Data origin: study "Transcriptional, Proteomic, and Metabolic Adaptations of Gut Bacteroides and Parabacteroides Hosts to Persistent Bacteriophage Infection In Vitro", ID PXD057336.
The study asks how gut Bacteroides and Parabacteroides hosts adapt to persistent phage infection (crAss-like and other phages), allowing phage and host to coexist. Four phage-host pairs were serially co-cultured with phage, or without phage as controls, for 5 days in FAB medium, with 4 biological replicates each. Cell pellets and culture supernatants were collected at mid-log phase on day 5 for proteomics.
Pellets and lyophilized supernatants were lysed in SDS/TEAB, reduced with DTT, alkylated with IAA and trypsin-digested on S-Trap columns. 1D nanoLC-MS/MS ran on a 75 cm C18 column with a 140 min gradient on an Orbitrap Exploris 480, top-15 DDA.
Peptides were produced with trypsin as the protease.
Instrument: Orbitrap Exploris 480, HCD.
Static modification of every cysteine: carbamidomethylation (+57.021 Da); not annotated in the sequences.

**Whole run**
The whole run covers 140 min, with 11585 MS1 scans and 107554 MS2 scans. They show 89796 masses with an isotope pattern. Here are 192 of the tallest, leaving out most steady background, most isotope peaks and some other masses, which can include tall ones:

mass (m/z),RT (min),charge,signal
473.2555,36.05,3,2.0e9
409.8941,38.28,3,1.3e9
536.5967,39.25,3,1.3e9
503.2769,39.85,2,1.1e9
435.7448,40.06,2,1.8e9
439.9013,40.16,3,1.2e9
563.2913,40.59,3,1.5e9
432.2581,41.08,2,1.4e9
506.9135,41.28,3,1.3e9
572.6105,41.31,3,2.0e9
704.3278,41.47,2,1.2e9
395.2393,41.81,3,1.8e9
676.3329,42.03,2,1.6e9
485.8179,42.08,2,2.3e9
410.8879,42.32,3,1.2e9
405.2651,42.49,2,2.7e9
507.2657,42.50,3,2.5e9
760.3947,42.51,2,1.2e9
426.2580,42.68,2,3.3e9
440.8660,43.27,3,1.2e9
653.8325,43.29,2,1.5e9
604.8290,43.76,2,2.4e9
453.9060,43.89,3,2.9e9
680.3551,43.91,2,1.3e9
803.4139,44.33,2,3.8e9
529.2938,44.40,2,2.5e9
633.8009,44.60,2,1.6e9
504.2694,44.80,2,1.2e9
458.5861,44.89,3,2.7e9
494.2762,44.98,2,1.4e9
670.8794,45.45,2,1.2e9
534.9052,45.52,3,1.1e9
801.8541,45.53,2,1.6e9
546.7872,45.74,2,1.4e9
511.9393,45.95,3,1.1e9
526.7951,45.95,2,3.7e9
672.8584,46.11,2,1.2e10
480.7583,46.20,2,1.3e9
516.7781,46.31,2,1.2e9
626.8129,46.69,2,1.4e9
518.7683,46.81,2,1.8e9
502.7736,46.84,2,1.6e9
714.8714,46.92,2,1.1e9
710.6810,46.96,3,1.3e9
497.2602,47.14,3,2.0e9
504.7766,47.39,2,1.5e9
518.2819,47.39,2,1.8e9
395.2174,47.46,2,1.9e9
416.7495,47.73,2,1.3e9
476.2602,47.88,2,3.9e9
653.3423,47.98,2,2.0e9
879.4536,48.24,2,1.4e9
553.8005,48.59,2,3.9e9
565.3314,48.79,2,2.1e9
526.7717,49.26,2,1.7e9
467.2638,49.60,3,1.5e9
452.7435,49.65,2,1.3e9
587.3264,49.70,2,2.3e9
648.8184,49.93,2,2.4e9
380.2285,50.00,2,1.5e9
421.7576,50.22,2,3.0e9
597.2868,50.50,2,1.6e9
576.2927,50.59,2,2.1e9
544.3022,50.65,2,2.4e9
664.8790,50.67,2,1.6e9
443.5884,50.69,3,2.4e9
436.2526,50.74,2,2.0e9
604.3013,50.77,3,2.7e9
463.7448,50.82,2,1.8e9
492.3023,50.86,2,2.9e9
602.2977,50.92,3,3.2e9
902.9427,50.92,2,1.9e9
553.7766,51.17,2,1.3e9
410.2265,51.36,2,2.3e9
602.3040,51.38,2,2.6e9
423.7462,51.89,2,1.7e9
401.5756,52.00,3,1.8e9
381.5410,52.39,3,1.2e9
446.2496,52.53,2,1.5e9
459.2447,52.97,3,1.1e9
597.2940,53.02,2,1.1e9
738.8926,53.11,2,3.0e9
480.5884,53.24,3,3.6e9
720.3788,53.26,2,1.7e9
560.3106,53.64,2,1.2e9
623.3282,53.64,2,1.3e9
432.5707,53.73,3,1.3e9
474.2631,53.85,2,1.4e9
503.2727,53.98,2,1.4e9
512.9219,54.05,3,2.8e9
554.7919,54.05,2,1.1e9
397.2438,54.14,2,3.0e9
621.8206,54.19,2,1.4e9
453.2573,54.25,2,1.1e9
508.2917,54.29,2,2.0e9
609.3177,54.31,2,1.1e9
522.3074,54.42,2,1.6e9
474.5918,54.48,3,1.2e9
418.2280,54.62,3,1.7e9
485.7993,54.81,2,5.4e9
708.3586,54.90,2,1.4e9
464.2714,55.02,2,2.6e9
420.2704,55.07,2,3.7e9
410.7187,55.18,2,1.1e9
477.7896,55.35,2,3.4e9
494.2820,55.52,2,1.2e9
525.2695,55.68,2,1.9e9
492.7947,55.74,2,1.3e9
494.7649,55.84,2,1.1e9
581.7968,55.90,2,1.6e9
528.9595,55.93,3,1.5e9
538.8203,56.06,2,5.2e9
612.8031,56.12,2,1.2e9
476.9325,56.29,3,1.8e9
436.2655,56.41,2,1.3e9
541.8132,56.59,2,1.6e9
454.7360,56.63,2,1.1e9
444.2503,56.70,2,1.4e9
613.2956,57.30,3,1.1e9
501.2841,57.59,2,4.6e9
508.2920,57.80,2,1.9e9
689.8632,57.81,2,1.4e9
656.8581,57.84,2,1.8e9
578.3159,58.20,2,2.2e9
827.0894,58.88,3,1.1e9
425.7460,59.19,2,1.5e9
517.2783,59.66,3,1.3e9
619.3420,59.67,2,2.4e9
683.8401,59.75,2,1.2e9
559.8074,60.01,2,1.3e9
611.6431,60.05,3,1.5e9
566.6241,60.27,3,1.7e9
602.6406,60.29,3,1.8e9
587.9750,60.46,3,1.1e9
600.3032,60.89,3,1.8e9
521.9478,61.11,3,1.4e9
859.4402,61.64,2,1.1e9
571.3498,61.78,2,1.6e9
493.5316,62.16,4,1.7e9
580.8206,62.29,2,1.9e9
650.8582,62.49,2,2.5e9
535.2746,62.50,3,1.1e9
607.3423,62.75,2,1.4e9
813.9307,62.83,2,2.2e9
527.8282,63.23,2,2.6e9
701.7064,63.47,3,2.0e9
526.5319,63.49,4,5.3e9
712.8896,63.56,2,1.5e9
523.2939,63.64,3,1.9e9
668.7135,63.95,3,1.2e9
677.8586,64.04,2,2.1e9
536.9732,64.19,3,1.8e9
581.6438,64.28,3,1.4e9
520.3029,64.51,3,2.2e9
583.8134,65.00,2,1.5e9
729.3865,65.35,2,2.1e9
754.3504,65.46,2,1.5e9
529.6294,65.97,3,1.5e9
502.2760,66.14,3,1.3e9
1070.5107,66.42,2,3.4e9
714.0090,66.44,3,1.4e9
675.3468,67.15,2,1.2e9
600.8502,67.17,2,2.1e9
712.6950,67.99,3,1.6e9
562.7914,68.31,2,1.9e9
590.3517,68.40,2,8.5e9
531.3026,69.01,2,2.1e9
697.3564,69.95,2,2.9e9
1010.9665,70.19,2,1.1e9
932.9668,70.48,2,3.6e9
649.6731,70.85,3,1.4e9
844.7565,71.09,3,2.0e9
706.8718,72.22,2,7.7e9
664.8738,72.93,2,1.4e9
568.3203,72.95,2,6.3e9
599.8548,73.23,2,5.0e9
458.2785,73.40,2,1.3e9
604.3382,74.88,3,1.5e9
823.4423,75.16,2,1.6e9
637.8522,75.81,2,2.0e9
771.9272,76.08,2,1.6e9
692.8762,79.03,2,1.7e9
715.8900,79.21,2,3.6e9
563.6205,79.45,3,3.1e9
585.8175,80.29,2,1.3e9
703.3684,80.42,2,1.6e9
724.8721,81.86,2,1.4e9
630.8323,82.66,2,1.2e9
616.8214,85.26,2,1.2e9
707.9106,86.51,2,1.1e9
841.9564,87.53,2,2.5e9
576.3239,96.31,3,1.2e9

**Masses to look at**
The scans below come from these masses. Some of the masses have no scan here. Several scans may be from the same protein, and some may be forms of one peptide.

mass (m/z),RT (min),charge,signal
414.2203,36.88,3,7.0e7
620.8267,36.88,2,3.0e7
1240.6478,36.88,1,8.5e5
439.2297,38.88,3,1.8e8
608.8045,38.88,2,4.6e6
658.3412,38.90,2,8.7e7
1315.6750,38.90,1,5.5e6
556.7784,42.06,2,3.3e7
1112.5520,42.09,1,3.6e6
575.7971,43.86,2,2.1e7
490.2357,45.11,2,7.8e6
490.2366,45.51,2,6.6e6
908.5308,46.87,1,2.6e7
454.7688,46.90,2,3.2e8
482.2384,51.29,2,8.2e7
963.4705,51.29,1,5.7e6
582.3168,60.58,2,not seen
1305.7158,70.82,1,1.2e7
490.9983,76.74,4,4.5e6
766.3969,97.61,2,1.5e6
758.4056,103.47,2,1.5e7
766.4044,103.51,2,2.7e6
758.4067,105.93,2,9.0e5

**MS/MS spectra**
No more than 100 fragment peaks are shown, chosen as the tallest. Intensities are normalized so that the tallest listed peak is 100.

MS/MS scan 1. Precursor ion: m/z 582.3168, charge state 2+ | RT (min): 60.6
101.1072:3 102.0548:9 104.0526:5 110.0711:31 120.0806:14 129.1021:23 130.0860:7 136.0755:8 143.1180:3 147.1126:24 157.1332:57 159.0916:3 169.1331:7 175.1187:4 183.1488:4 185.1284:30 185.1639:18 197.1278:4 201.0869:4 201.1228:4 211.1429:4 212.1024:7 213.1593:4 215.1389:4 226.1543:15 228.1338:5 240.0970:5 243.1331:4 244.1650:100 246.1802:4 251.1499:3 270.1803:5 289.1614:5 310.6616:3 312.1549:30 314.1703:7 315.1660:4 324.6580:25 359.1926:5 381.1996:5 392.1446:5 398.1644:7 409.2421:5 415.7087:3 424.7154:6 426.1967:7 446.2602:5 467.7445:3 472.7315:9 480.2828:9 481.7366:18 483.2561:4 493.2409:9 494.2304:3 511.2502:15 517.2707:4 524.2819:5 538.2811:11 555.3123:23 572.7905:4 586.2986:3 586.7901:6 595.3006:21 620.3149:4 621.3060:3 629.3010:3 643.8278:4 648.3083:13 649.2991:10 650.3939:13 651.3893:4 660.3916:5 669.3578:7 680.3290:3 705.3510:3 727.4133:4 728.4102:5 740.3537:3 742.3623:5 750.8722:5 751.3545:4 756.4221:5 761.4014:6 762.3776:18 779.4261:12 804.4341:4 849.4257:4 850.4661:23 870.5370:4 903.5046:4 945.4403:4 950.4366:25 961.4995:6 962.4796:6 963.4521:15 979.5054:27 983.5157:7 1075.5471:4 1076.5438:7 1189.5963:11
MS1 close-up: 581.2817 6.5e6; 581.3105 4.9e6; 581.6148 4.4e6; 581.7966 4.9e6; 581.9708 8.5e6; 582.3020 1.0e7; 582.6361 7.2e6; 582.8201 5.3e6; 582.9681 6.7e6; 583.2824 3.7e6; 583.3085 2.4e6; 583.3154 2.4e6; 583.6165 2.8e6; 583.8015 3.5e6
Marked peaks: 157.1332 = a2+; 185.1284 = b2+; 979.5054 = y9+; 147.1126 = y1+; 129.1021 = y1-H2O+; 850.4661 = y8+; 481.7366 = y9-NH3++; 650.3939 = y6+; 779.4261 = y7+; 538.2811 = y10-NH3++; 480.2828 = y4+; 102.0548 = imm(E); 136.0755 = imm(Y); 314.1703 = b3+; 130.0860 = y1-NH3+; 961.4995 = y9-H2O+; 962.4796 = y9-NH3+; 409.2421 = y3+; 246.1802 = y2+; 101.1072 = imm(K)
Interpretation: ALEAEGIAYVK (confidence 99%)
Protein: Iron-containing alcohol dehydrogenase (DWX27_07410, A0AAQ0RSI3, Bacteroides intestinalis)
Likely interfering peptide: VIGMGGALDSSR/2 at m/z 581.80, with 175.1187 = y1+; 213.1593 = b2+; 270.1803 = b3+; 586.2986 = b7+; 705.3510 = y7+; 762.3776 = y8+; 950.4366 = y10+

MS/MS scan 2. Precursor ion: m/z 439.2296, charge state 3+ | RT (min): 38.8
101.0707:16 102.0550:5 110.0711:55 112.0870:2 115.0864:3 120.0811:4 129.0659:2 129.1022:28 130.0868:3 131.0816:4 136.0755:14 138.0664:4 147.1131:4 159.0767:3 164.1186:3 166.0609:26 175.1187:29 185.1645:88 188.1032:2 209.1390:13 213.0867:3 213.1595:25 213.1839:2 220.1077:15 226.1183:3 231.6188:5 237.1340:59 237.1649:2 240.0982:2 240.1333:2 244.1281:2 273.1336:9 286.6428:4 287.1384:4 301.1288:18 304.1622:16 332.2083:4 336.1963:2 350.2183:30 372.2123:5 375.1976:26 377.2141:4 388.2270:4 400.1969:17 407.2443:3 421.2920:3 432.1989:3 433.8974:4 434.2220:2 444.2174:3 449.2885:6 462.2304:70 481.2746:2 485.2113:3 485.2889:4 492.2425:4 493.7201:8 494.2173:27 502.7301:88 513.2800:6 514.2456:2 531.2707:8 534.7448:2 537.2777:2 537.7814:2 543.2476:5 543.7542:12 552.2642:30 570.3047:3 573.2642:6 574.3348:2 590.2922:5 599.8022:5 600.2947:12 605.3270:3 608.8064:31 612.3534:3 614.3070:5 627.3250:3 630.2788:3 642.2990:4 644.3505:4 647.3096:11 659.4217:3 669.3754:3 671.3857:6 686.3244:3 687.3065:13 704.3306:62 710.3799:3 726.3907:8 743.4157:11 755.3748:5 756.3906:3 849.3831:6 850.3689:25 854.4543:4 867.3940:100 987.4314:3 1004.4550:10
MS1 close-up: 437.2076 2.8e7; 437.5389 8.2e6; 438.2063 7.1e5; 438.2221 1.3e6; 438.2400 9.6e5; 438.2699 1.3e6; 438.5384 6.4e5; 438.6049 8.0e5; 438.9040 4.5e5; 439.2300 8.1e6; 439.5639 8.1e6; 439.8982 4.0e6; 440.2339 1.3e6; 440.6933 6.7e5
Marked peaks: 867.3940 = y8+; 185.1645 = a2+; 502.7301 = y9++; 462.2304 = y4+; 704.3306 = y7+; 237.1340 = VH internal; 110.0711 = imm(H); 608.8064 = y11++; 552.2642 = y10++; 350.2183 = LVH internal; 175.1187 = y1+; 494.2173 = y9-NH3++; 375.1976 = y3+; 850.3689 = y8-NH3+; 213.1595 = b2+; 301.1288 = HY internal; 400.1969 = VHY internal; 304.1622 = y2+; 101.0707 = imm(Q); 136.0755 = imm(Y); 687.3065 = y7-NH3+; 209.1390 = VH-CO internal; 600.2947 = y11-NH3++; 543.7542 = y10-NH3++; 647.3096 = y6+; 1004.4550 = y9+; 273.1336 = HY-CO internal; 726.3907 = b7+; 493.7201 = y9-H2O++; 849.3831 = y8-H2O+; 573.2642 = y5-NH3+; 513.2800 = LVHY internal; 449.2885 = b4+; 590.2922 = y5+; 231.6188 = y4++; 599.8022 = y11-H2O++; 102.0550 = imm(E); 131.0816 = SA-CO internal; 287.1384 = y2-NH3+; 286.6428 = y5-H2O++; 854.4543 = b8+; 686.3244 = y7-H2O+; 612.3534 = b5+; 159.0767 = SA internal; 444.2174 = y4-H2O+; 421.2920 = a4+; 669.3754 = b6+; 987.4314 = y9-NH3+; 630.2788 = y6-NH3+; 188.1032 = y3++; 112.0870 = imm(R-NH3)
Interpretation: VLVHYGGQSAER (confidence 99%)
Protein: Iron-containing alcohol dehydrogenase (DWX27_07410, A0AAQ0RSI3, Bacteroides intestinalis)

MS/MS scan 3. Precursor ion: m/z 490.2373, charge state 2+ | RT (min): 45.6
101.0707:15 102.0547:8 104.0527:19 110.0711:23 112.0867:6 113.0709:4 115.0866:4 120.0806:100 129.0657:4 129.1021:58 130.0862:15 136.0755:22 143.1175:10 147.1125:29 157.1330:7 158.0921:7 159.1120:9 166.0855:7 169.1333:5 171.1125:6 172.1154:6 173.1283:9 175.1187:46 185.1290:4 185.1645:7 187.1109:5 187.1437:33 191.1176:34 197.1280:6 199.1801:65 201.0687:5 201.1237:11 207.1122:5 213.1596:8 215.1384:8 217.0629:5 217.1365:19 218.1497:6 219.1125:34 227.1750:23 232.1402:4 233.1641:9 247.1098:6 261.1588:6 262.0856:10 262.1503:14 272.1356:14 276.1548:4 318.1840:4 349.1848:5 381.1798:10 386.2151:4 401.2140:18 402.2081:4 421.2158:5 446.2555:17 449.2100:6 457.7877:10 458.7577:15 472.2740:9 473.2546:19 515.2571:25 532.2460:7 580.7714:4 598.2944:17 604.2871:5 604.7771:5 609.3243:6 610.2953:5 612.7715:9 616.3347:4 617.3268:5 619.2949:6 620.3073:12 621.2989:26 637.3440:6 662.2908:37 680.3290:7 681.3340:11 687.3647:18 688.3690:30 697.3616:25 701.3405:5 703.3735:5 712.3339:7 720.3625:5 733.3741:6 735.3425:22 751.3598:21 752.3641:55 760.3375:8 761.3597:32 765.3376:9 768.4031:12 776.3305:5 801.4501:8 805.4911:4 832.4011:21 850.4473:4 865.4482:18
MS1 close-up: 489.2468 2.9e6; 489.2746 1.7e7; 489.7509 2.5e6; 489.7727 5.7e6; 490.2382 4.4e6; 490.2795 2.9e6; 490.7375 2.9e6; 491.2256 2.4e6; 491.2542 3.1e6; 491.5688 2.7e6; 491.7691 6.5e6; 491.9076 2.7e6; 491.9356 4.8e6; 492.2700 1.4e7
Marked peaks: 120.0806 = imm(F); 175.1187 = y1+; 662.2908 = y5+; 191.1176 = a2+; 219.1125 = b2+; 761.3597 = y6+; 515.2571 = y4+; 697.3616 = y6-CH4SO+; 832.4011 = y7+; 104.0527 = imm(M); 401.2140 = y3+; 598.2944 = y5-CH4SO+; 768.4031 = y7-CH4SO+; 381.1798 = y6++; 102.0547 = imm(E); 158.0921 = y1-NH3+; 112.0867 = imm(R-NH3); 349.1848 = y6-CH4SO++; 318.1840 = b3+
Interpretation: FAVM[Oxidation]NPER (confidence 99%)
Protein: Iron-containing alcohol dehydrogenase (DWX27_07410, A0AAQ0RSI3, Bacteroides intestinalis)

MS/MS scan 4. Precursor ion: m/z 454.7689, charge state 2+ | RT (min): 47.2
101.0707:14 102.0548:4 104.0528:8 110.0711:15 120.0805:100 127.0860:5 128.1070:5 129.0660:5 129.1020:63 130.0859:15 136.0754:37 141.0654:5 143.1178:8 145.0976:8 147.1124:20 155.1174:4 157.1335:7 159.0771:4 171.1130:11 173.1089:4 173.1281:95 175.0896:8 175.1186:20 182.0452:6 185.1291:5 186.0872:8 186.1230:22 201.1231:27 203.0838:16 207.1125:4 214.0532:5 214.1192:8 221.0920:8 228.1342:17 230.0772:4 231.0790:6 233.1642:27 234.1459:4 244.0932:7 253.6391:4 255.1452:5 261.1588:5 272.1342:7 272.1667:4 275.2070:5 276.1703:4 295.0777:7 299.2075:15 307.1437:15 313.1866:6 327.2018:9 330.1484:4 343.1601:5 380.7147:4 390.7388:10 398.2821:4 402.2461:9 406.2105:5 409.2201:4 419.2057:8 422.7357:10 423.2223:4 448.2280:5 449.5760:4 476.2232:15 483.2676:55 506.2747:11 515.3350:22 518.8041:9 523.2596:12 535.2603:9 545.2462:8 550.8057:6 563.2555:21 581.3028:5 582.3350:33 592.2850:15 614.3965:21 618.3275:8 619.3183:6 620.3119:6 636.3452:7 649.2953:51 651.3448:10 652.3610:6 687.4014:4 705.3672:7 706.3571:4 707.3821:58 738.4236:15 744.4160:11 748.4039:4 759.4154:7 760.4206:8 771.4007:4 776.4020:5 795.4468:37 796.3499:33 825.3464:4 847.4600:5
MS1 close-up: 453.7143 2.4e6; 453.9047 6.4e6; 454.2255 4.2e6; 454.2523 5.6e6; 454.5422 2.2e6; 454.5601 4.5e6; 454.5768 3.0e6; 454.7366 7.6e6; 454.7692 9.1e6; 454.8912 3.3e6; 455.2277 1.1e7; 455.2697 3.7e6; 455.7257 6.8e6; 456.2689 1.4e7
Marked peaks: 483.2676 = y4+; 795.4468 = y8+; 582.3350 = y5+; 175.1186 = y1+; 228.1342 = b3+; 299.2075 = a4+; 738.4236 = y7+; 171.1130 = b2+; 327.2018 = b4+; 143.1178 = a2+; 255.1452 = y2-NH3+
Interpretation: LGGVVPNPR (confidence 99%)
Protein: Iron-containing alcohol dehydrogenase (DWX27_07410, A0AAQ0RSI3, Bacteroides intestinalis)
Likely interfering peptide: RDFGSFDNFKK/3 at m/z 454.22, with 147.1124 = y1+; 272.1342 = b2+; 275.2070 = y2+; 419.2057 = b3+; 476.2232 = b4+; 563.2555 = b5+; 651.3448 = y5+; 825.3464 = b7+

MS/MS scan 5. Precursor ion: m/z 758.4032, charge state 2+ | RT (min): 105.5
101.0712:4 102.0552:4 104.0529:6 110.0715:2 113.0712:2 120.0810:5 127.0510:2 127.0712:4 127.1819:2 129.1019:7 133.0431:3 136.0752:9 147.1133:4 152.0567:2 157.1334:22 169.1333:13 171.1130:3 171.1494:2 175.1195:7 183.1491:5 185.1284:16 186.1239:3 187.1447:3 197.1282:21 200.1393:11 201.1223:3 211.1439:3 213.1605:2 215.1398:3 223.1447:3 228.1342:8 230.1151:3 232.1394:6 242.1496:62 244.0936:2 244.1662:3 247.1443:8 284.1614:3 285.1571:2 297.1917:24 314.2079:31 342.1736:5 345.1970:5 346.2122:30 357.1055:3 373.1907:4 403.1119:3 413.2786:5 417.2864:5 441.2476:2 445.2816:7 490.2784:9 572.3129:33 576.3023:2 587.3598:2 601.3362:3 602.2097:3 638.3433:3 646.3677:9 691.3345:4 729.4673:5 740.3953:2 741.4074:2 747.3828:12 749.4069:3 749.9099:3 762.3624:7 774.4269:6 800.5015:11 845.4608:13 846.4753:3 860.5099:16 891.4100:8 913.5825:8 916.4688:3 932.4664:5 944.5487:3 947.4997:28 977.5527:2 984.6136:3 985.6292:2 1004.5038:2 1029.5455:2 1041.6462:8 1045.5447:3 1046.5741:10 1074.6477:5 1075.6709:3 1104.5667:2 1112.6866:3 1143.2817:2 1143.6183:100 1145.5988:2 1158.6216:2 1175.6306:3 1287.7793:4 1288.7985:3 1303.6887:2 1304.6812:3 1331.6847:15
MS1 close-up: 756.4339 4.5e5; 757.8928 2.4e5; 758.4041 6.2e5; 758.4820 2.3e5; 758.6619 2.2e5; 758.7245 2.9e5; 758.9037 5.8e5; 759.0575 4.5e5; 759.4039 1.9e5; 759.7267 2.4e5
Marked peaks: 1143.6183 = y10+; 242.1496 = b3+; 572.3129 = y10++; 947.4997 = y8+; 157.1334 = a2+; 197.1282 = PV internal; 185.1284 = b2+; 1331.6847 = y12+; 169.1333 = PV-CO internal; 747.3828 = y6+; 1046.5741 = y9+; 175.1195 = y1+; 104.0529 = imm(M); 232.1394 = y2+; 345.1970 = a4+; 102.0552 = imm(E); 373.1907 = b4+; 284.1614 = PVS internal; 749.9099 = p-H2O++ isotope; 749.4069 = p-H2O++; 171.1130 = IG internal; 133.0431 = imm(C(cam)); 201.1223 = SI internal; 1029.5455 = y9-NH3+
Interpretation: AIGMPVSICELIGR (confidence 99%)
Protein: Iron-containing alcohol dehydrogenase (DWX27_07410, A0AAQ0RSI3, Bacteroides intestinalis)
Likely interfering peptide: LAEVSNSIIDQCVAQGVPFAR/3 at m/z 758.72, with 490.2784 = y4+; 646.3677 = y6+; 774.4269 = y7+; 845.4608 = y8+; 1104.5667 = y10+

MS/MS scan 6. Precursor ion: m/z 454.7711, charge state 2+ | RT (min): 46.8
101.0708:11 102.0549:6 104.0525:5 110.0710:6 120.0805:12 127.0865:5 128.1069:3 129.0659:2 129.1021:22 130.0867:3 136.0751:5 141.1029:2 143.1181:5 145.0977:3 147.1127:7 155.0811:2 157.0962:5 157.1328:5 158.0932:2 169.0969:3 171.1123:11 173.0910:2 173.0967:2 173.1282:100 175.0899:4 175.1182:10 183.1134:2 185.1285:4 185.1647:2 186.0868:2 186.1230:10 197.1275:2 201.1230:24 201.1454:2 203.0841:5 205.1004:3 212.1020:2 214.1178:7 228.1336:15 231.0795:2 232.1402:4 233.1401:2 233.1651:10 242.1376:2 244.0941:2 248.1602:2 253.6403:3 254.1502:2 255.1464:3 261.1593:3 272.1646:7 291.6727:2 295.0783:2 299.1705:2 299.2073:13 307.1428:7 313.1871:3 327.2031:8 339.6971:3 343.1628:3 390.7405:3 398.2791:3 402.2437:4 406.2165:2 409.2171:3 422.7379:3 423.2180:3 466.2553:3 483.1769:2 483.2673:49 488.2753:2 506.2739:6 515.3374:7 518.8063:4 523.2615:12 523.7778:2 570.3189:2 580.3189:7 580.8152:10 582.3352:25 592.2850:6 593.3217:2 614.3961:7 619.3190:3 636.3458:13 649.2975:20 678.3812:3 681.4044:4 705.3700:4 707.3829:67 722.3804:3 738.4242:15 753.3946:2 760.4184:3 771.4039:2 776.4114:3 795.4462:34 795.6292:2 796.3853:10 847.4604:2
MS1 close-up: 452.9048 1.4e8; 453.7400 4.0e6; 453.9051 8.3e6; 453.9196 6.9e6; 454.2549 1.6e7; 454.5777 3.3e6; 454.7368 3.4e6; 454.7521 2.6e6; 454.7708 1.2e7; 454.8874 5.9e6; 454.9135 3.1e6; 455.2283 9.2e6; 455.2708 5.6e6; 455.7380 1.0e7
Same precursor as scan 4 and at about the same time. The peaks in common include that scan's b2+, b3+, b4+, y1+, y4+, y5+, y7+ and y8+.
Marked peaks: 483.2673 = y4+; 795.4462 = y8+; 582.3352 = y5+; 228.1336 = b3+; 738.4242 = y7+; 299.2073 = a4+; 171.1123 = b2+; 175.1182 = y1+; 327.2031 = b4+; 214.1178 = GGV internal; 143.1181 = a2+; 681.4044 = y6+; 255.1464 = y2-NH3+; 313.1871 = GGVV internal; 158.0932 = y1-NH3+; 242.1376 = y4++; 291.6727 = y5++
Interpretation: LGGVVPNPR (confidence 99%)
Protein: Iron-containing alcohol dehydrogenase (DWX27_07410, A0AAQ0RSI3, Bacteroides intestinalis)

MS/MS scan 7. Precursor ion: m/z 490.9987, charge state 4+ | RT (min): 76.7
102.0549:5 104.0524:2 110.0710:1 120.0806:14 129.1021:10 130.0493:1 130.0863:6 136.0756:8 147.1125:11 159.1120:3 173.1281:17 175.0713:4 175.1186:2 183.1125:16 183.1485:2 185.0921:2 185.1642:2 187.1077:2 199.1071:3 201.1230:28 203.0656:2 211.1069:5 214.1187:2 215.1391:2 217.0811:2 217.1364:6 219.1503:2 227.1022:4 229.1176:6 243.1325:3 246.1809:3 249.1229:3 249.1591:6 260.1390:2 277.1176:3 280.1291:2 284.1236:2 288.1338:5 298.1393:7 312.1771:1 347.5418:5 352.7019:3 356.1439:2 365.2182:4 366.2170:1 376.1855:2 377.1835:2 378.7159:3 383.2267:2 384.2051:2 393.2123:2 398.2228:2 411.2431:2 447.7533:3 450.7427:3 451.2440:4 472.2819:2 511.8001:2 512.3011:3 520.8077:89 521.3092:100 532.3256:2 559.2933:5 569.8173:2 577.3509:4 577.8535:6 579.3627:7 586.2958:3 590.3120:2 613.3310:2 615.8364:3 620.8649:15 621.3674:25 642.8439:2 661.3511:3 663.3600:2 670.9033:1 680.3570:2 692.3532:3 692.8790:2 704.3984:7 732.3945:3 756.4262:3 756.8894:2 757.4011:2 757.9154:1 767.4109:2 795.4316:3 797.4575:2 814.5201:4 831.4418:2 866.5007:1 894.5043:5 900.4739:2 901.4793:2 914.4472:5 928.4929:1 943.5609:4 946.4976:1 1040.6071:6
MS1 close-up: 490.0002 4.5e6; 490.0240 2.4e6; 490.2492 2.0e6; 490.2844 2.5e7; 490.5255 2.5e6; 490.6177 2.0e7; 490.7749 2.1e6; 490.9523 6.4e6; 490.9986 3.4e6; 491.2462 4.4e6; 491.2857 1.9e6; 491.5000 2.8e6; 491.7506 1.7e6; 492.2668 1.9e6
Marked peaks: 120.0806 = imm(F); 136.0756 = imm(Y); 914.4472 = y7+; 102.0549 = imm(E); 175.0713 = a2+; 586.2958 = y9++; 450.7427 = b8-H2O++; 203.0656 = b2+; 642.8439 = y10++; 756.8894 = y12++; 411.2431 = y3+; 175.1186 = y1+; 284.1236 = b3-H2O+; 900.4739 = b8-H2O+; 312.1771 = y2+; 110.0710 = imm(H)
Interpretation: DSVFEVLKEPENYVHR (confidence 90%)
Protein: Iron-containing alcohol dehydrogenase (DWX27_07410, A0AAQ0RSI3, Bacteroides intestinalis)

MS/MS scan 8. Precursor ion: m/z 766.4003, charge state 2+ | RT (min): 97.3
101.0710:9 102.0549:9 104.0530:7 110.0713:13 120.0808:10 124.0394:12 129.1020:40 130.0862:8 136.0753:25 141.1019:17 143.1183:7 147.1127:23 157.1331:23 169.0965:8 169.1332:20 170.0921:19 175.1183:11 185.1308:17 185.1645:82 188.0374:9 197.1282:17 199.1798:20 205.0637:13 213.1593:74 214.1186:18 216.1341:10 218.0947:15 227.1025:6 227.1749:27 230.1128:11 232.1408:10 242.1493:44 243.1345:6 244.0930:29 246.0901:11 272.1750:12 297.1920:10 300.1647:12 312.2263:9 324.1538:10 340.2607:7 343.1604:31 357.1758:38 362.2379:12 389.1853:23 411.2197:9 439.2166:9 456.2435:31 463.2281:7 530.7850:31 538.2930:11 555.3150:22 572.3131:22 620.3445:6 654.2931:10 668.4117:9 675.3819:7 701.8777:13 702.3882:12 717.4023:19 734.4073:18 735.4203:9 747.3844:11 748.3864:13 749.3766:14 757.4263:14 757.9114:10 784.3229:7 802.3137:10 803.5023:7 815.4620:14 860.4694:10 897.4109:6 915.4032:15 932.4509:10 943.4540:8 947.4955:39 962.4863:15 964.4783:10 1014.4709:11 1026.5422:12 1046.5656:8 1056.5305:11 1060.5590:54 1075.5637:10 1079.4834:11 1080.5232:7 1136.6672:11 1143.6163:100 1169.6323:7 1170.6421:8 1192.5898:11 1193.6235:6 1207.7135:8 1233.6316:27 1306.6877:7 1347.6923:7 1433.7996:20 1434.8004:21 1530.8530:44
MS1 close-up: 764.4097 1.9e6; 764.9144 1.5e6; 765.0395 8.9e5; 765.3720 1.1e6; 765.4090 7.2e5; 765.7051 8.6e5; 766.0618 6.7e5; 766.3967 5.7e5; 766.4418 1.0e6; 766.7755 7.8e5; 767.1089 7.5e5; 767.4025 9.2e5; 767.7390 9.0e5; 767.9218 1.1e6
Compared with scan 5, this peptide measures about 15.99 Da heavier. Recurring here: scan 5's b3+, y1+, y2+, y6+, y8+, y9+, y10+ and y10++. Shifted by that mass: scan 5's b4+ to 389.1853, y12+ to 1347.6923.
Marked peaks: 1143.6163 = y10+; 242.1493 = b3+; 947.4955 = y8+; 157.1331 = a2+; 389.1853 = b4+; 572.3131 = y10++; 734.4073 = p-CH4SO++; 185.1308 = b2+; 747.3844 = y6+; 175.1183 = y1+; 232.1408 = y2+; 860.4694 = y7+; 102.0549 = imm(E); 1046.5656 = y9+; 104.0530 = imm(M); 1347.6923 = y12+
Interpretation: AIGM[Oxidation]PVSICELIGR (confidence 99%)
Protein: Iron-containing alcohol dehydrogenase (DWX27_07410, A0AAQ0RSI3, Bacteroides intestinalis)
Likely interfering peptide: VIVNEIVPPEAGYINTIISKK/3 at m/z 766.44, with 147.1127 = y1+; 213.1593 = b2+; 312.2263 = b3+; 362.2379 = y3+; 555.3150 = b5+; 803.5023 = y7+; 1136.6672 = y10+; 1433.7996 = y13+; 1530.8530 = y14+

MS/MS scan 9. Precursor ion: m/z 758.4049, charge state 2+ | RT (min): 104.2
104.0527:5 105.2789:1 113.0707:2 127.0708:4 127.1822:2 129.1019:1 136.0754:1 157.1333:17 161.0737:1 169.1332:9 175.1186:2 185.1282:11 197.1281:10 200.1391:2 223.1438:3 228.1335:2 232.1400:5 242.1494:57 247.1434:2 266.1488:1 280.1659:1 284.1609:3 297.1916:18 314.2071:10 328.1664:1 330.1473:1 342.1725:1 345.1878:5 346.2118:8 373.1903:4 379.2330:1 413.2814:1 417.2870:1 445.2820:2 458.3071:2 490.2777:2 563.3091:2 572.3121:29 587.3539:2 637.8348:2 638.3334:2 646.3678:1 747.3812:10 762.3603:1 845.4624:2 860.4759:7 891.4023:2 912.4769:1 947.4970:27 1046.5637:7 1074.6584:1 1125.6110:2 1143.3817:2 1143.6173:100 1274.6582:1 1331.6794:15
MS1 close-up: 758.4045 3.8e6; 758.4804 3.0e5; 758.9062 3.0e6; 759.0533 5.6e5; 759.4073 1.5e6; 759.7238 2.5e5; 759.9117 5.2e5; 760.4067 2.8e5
The same precursor as scan 5. Recurring here: scan 5's y1+, y2+, y6+, y8+, y9+, y10+, y10++ and y12+.
Marked peaks: 1143.6173 = y10+; 242.1494 = b3+; 572.3121 = y10++; 947.4970 = y8+; 157.1333 = a2+; 1331.6794 = y12+; 185.1282 = b2+; 747.3812 = y6+; 197.1281 = PV internal; 169.1332 = PV-CO internal; 1046.5637 = y9+; 232.1400 = y2+; 104.0527 = imm(M); 373.1903 = b4+; 284.1609 = PVS internal; 563.3091 = y10-H2O++; 587.3539 = y5+; 458.3071 = y4+; 638.3334 = b7-H2O+; 175.1186 = y1+; 637.8348 = y11++; 1125.6110 = y10-H2O+; 328.1664 = MPV internal; 1274.6582 = y11+; 266.1488 = PVS-H2O internal
Interpretation: AIGMPVSICELIGR (confidence 99%)
Protein: Iron-containing alcohol dehydrogenase (DWX27_07410, A0AAQ0RSI3, Bacteroides intestinalis)

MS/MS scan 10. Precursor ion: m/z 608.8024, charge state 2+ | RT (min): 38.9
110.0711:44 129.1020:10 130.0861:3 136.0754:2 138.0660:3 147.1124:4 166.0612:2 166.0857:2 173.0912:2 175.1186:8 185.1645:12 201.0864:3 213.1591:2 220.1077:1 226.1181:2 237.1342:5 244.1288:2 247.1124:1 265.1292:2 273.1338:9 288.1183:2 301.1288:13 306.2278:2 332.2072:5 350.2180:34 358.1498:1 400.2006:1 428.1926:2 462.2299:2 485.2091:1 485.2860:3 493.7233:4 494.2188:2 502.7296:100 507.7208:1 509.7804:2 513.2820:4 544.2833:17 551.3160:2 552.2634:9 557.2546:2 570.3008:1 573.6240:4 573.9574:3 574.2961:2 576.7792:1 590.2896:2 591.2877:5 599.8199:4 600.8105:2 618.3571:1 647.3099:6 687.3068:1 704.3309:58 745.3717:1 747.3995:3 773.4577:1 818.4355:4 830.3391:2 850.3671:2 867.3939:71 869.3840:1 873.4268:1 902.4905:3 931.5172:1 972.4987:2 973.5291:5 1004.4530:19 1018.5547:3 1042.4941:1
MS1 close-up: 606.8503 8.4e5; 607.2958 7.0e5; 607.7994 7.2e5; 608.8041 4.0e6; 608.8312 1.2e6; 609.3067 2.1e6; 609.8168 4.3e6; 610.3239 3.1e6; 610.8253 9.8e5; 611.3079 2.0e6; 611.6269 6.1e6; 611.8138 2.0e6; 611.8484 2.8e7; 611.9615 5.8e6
Compared with scan 2, this peptide measures about 99.08 Da lighter. The two peak together, so the shorter may have broken off the longer in the ion source. The peaks in common include that scan's y4+, y5+, y6+, y7+, y8+, y9+, y9++ and y10++. Moved by the same mass: that scan's b4+ to 350.2180 (b3+ here), b5+ to 513.2820 (b4+ here), b6+ to 570.3008 (b5+ here).
Marked peaks: 502.7296 = y9++; 867.3939 = y8+; 704.3309 = y7+; 110.0711 = imm(H); 350.2180 = b3+; 1004.4530 = y9+; 301.1288 = HY internal; 185.1645 = a2+; 552.2634 = y10++; 273.1338 = HY-CO internal; 175.1186 = y1+; 647.3099 = y6+; 237.1342 = VH internal; 332.2072 = b3-H2O+; 513.2820 = b4+; 493.7233 = y9-H2O++; 485.2860 = a4+; 201.0864 = AE internal; 213.1591 = b2+; 462.2299 = y4+; 136.0754 = imm(Y); 494.2188 = y9-NH3++; 590.2896 = y5+; 288.1183 = SAE internal; 850.3671 = y8-NH3+; 173.0912 = AE-CO internal; 687.3068 = y7-NH3+; 1042.4941 = b10+; 570.3008 = b5+; 400.2006 = VHY internal; 358.1498 = HYG internal
Interpretation: LVHYGGQSAER (confidence 99%)
Protein: Iron-containing alcohol dehydrogenase (DWX27_07410, A0AAQ0RSI3, Bacteroides intestinalis)

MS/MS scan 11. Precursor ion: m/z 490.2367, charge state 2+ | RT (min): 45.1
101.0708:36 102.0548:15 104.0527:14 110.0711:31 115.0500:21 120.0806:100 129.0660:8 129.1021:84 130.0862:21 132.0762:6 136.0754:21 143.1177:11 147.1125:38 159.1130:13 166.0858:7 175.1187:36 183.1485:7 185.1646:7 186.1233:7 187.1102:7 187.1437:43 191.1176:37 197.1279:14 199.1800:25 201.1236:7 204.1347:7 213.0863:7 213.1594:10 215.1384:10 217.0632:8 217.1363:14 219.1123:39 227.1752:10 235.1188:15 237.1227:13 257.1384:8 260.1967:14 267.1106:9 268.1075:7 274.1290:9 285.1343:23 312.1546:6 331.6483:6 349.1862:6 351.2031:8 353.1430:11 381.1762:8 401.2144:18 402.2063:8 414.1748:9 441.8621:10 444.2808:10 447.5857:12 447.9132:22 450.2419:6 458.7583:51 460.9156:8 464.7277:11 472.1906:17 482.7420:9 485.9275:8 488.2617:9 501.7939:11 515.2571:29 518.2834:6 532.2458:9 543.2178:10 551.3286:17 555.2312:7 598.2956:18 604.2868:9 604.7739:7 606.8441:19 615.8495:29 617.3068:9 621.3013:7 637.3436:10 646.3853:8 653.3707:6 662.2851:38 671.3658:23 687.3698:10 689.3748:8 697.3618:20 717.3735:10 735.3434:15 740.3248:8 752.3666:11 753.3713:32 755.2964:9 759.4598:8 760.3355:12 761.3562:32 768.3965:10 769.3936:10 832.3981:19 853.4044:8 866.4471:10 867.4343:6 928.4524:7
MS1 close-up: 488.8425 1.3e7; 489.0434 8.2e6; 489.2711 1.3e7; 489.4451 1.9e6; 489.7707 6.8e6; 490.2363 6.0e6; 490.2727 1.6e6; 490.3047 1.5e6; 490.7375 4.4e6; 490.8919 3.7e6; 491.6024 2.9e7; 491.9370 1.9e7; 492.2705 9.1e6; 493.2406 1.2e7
Same precursor as scan 3 and at about the same time. Shared peaks include that scan's b2+, y1+, y3+, y4+, y5+, y6+ and y7+.
Marked peaks: 120.0806 = imm(F); 219.1123 = b2+; 662.2851 = y5+; 191.1176 = a2+; 175.1187 = y1+; 761.3562 = y6+; 515.2571 = y4+; 697.3618 = y6-CH4SO+; 832.3981 = y7+; 598.2956 = y5-CH4SO+; 401.2144 = y3+; 102.0548 = imm(E); 104.0527 = imm(M); 768.3965 = y7-CH4SO+; 331.6483 = y5++
Interpretation: FAVM[Oxidation]NPER (confidence 99%)
Protein: Iron-containing alcohol dehydrogenase (DWX27_07410, A0AAQ0RSI3, Bacteroides intestinalis)
Likely interfering peptide: FHEEPDVEHFGK/3 at m/z 490.89, with 147.1125 = y1+; 204.1347 = y2+; 285.1343 = b2+; 351.2031 = y3+; 414.1748 = b3+; 488.2617 = y4+; 543.2178 = b4+; 617.3068 = y5+; 755.2964 = b6+; 928.4524 = y8+

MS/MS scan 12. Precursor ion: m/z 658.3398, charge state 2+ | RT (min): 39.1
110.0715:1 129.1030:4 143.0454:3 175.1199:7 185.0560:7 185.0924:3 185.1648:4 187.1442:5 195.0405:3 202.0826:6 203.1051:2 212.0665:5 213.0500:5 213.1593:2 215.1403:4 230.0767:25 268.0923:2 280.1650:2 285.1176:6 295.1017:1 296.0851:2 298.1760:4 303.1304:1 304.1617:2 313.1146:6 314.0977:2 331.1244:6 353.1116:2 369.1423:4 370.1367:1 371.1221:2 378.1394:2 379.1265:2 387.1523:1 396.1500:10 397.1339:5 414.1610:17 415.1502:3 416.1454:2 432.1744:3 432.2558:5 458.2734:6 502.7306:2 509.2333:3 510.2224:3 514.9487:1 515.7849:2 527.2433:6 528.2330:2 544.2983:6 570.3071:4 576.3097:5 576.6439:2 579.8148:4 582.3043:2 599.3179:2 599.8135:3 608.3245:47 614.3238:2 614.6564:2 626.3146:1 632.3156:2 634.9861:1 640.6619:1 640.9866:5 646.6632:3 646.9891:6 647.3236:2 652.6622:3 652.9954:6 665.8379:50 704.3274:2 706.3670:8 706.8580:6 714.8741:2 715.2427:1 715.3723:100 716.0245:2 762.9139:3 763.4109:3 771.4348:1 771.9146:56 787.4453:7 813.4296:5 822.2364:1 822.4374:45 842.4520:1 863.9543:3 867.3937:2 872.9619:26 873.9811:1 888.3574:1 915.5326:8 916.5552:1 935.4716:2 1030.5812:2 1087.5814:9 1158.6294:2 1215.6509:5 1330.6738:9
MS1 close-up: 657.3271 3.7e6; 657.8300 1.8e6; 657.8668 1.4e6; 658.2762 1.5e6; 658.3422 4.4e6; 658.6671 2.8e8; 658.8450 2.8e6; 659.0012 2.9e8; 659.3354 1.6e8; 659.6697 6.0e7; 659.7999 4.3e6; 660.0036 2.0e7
Same neutral mass as scan 2, at another charge and at about the same time. Recurring here: that scan's b2+, y1+, y2+, y7+, y8+ and y9++.
Marked peaks: 175.1199 = y1+; 185.1648 = a2+; 304.1617 = y2+; 213.1593 = b2+; 704.3274 = y7+; 867.3937 = y8+; 502.7306 = y9++; 110.0715 = imm(H)
Interpretation: VLVHYGGQSAER (confidence 90%)
Protein: Iron-containing alcohol dehydrogenase (DWX27_07410, A0AAQ0RSI3, Bacteroides intestinalis)

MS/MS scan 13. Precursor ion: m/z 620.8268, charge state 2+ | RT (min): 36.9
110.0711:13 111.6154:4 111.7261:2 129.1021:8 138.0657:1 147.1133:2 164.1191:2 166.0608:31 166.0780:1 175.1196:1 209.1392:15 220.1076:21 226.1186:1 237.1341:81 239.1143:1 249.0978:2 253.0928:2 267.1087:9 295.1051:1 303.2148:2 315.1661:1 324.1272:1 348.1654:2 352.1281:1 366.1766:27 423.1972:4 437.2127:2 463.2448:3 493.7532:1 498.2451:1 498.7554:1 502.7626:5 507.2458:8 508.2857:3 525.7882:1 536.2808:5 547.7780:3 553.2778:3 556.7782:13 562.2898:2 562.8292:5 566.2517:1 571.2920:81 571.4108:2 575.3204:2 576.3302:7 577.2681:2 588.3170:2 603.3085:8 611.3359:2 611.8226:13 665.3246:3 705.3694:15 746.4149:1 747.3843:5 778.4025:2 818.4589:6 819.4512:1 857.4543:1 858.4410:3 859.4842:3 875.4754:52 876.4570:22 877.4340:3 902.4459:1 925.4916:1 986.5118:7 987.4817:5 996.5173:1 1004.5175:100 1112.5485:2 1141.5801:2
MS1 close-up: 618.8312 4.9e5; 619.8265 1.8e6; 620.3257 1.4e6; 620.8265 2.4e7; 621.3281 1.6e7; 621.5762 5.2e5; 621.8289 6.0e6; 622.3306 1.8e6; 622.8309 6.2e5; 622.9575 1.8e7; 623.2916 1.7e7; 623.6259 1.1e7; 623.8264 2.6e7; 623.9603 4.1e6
Marked peaks: 1004.5175 = y8+; 571.2920 = y9++; 237.1341 = b2+; 875.4754 = y7+; 366.1766 = b3+; 705.3694 = y5+; 209.1392 = a2+; 110.0711 = imm(H); 611.8226 = p-H2O++; 267.1087 = HE internal; 129.1021 = y1-H2O+; 576.3302 = y4+; 986.5118 = y8-H2O+; 818.4589 = y6+; 987.4817 = y8-NH3+; 536.2808 = b5+; 502.7626 = y8++; 423.1972 = b4+; 547.7780 = b9++; 858.4410 = y7-NH3+; 463.2448 = y3+; 665.3246 = b6+; 508.2857 = a5+; 147.1133 = y1+; 562.2898 = y9-H2O++; 1141.5801 = y9+; 348.1654 = b3-H2O+; 778.4025 = b7+; 437.2127 = HEGI internal; 249.0978 = HE-H2O internal; 303.2148 = y2+; 493.7532 = y8-H2O++; 857.4543 = y7-H2O+; 239.1143 = HE-CO internal; 324.1272 = HEG internal
Interpretation: VHEGIELCRK (confidence 99%)
Protein: Iron-containing alcohol dehydrogenase (DWX27_07410, A0AAQ0RSI3, Bacteroides intestinalis)

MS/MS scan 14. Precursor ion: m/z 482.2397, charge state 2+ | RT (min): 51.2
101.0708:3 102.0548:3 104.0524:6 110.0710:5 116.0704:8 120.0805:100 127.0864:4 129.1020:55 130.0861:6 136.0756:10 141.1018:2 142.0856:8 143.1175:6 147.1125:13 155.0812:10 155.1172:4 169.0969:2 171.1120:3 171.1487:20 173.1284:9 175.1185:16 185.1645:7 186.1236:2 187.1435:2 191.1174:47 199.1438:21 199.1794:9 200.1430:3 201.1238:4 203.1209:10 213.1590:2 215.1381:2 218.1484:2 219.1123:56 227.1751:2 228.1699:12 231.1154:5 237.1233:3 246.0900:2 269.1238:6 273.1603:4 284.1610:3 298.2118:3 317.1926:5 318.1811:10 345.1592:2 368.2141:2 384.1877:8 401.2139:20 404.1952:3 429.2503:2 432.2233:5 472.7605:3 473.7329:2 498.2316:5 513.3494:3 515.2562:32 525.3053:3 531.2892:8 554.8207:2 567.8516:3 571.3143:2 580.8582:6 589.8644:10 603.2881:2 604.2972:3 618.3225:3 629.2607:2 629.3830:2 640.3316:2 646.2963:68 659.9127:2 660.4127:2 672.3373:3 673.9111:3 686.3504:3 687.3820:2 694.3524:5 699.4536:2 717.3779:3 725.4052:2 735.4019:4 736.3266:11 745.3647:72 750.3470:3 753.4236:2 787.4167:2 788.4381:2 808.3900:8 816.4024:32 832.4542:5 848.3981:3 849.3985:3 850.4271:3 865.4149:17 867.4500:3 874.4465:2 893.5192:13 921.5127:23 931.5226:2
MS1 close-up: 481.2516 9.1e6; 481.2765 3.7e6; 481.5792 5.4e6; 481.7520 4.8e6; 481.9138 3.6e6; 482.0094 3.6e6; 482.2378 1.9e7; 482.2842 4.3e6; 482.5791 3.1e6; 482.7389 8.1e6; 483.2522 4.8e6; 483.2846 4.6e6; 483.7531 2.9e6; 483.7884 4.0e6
Relative to scan 11, the neutral mass is about 15.99 Da lighter. Shared peaks include that scan's b2+, y1+, y3+ and y4+. Moved by the same mass: that scan's y5+ to 646.2963, y6+ to 745.3647, y7+ to 816.4024.
Marked peaks: 120.0805 = imm(F); 745.3647 = y6+; 646.2963 = y5+; 219.1123 = b2+; 191.1174 = a2+; 816.4024 = y7+; 515.2562 = y4+; 401.2139 = y3+; 175.1185 = y1+; 318.1811 = b3+; 203.1209 = VM-CO internal; 384.1877 = y3-NH3+; 143.1175 = AV-CO internal; 104.0524 = imm(M); 231.1154 = VM internal; 498.2316 = y4-NH3+; 171.1120 = AV internal; 102.0548 = imm(E); 246.0900 = MN internal; 345.1592 = VMN internal
Interpretation: FAVMNPER (confidence 99%)
Protein: Iron-containing alcohol dehydrogenase (DWX27_07410, A0AAQ0RSI3, Bacteroides intestinalis)

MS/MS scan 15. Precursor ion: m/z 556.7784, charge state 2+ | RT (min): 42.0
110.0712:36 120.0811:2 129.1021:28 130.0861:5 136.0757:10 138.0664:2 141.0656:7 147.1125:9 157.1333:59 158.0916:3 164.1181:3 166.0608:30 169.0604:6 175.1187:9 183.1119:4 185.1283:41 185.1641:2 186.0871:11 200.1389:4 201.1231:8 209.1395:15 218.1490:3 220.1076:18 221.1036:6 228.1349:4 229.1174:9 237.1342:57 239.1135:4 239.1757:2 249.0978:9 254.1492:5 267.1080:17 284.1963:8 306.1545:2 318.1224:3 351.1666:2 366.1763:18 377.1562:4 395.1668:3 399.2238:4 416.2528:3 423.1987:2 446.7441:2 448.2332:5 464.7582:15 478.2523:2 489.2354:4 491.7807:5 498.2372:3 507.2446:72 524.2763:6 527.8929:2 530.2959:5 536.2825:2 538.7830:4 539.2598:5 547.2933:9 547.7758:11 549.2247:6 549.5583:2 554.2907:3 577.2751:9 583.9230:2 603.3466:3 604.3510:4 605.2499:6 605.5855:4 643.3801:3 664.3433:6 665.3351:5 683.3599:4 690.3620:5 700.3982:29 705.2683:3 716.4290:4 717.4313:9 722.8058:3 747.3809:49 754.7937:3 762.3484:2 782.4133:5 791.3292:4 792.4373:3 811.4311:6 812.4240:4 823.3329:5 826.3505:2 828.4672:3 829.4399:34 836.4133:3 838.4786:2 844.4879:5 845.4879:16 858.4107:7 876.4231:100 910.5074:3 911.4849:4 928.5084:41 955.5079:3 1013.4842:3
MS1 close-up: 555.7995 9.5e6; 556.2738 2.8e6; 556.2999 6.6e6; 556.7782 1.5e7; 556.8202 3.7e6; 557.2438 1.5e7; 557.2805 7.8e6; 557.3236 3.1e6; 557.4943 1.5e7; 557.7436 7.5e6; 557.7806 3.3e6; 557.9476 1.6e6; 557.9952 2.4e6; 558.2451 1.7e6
Compared with scan 13, this peptide measures about 128.10 Da lighter. Shared peaks include scan 13's b2+, b3+, b4+ and b5+. Moved by the same mass: scan 13's y2+ to 175.1187 (y1+ here), y4+ to 448.2332 (y3+ here), y5+ to 577.2751 (y4+ here), y6+ to 690.3620 (y5+ here), y7+ to 747.3809 (y6+ here).
Marked peaks: 876.4231 = y7+; 507.2446 = y8++; 237.1342 = b2+; 747.3809 = y6+; 110.0712 = imm(H); 366.1763 = b3+; 209.1395 = a2+; 547.7758 = p-H2O++; 175.1187 = y1+; 577.2751 = y4+; 858.4107 = y7-H2O+; 690.3620 = y5+; 448.2332 = y3+; 498.2372 = y8-H2O++; 1013.4842 = y8+; 158.0916 = y1-NH3+; 318.1224 = y2-NH3+; 536.2825 = b5+; 423.1987 = b4+
Interpretation: VHEGIELCR (confidence 99%)
Protein: Iron-containing alcohol dehydrogenase (DWX27_07410, A0AAQ0RSI3, Bacteroides intestinalis)
Likely interfering peptide: EHQLEVISR/2 at m/z 555.80, with 267.1080 = b2+; 395.1668 = b3+; 603.3466 = y5+; 716.4290 = y6+; 844.4879 = y7+

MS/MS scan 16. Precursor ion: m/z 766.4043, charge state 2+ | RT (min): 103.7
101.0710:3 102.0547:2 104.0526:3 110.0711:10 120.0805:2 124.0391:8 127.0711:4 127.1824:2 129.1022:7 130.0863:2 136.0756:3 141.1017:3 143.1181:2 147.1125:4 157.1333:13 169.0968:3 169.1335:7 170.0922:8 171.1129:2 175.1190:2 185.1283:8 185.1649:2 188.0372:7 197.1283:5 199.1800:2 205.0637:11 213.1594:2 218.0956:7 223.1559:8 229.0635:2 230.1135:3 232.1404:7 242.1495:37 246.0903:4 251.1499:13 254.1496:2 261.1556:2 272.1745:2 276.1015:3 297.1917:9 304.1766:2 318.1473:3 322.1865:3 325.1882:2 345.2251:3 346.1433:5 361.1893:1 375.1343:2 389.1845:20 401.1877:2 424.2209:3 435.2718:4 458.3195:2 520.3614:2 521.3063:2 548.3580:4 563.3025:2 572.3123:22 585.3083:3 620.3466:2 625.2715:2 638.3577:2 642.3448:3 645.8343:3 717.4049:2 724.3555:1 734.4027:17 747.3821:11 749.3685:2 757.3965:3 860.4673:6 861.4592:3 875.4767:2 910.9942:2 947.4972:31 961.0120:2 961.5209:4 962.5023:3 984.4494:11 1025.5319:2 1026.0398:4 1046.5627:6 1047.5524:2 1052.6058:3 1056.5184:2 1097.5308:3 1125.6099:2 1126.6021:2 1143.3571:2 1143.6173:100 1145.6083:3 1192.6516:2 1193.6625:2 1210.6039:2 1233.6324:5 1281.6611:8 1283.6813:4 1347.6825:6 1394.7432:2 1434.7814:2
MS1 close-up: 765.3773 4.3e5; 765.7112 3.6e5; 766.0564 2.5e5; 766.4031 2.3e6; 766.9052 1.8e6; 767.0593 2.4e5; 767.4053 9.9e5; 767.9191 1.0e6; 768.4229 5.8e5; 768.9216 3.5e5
Marked peaks: none made
Interpretation: unidentified

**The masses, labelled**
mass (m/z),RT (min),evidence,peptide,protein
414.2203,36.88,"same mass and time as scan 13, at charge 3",VHEGIELCRK,Iron-containing alcohol dehydrogenase (A0AAQ0RSI3)
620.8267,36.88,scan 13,VHEGIELCRK,Iron-containing alcohol dehydrogenase (A0AAQ0RSI3)
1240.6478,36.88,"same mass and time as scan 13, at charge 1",VHEGIELCRK,Iron-containing alcohol dehydrogenase (A0AAQ0RSI3)
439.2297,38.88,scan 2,VLVHYGGQSAER,Iron-containing alcohol dehydrogenase (A0AAQ0RSI3)
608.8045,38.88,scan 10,LVHYGGQSAER,Iron-containing alcohol dehydrogenase (A0AAQ0RSI3)
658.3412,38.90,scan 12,VLVHYGGQSAER,Iron-containing alcohol dehydrogenase (A0AAQ0RSI3)
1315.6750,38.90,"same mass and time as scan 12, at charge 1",VLVHYGGQSAER,Iron-containing alcohol dehydrogenase (A0AAQ0RSI3)
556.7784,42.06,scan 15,VHEGIELCR,Iron-containing alcohol dehydrogenase (A0AAQ0RSI3)
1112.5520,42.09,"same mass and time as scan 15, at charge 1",VHEGIELCR,Iron-containing alcohol dehydrogenase (A0AAQ0RSI3)
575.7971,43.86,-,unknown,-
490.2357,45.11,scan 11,FAVM[Oxidation]NPER,Iron-containing alcohol dehydrogenase (A0AAQ0RSI3)
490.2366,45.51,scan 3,FAVM[Oxidation]NPER,Iron-containing alcohol dehydrogenase (A0AAQ0RSI3)
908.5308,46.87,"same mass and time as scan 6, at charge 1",LGGVVPNPR,Iron-containing alcohol dehydrogenase (A0AAQ0RSI3)
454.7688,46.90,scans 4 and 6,LGGVVPNPR,Iron-containing alcohol dehydrogenase (A0AAQ0RSI3)
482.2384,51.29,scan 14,FAVMNPER,Iron-containing alcohol dehydrogenase (A0AAQ0RSI3)
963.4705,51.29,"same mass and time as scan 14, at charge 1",FAVMNPER,Iron-containing alcohol dehydrogenase (A0AAQ0RSI3)
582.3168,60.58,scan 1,ALEAEGIAYVK,Iron-containing alcohol dehydrogenase (A0AAQ0RSI3)
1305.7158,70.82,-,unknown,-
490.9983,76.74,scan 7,DSVFEVLKEPENYVHR,Iron-containing alcohol dehydrogenase (A0AAQ0RSI3)
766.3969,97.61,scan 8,AIGM[Oxidation]PVSICELIGR,Iron-containing alcohol dehydrogenase (A0AAQ0RSI3)
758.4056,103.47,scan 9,AIGMPVSICELIGR,Iron-containing alcohol dehydrogenase (A0AAQ0RSI3)
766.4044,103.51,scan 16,unknown,-
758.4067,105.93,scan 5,AIGMPVSICELIGR,Iron-containing alcohol dehydrogenase (A0AAQ0RSI3)

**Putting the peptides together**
- Scans 1, 2, 3, 4, 5, 6, 7, 8, 9, 10, 11, 12, 13, 14 and 15: 9 peptides of Iron-containing alcohol dehydrogenase (DWX27_07410, A0AAQ0RSI3, Bacteroides intestinalis). These scans cover residues 34-45, 55-74, 78-87, 173-180, 227-242 and 339-352 of its 394 residues.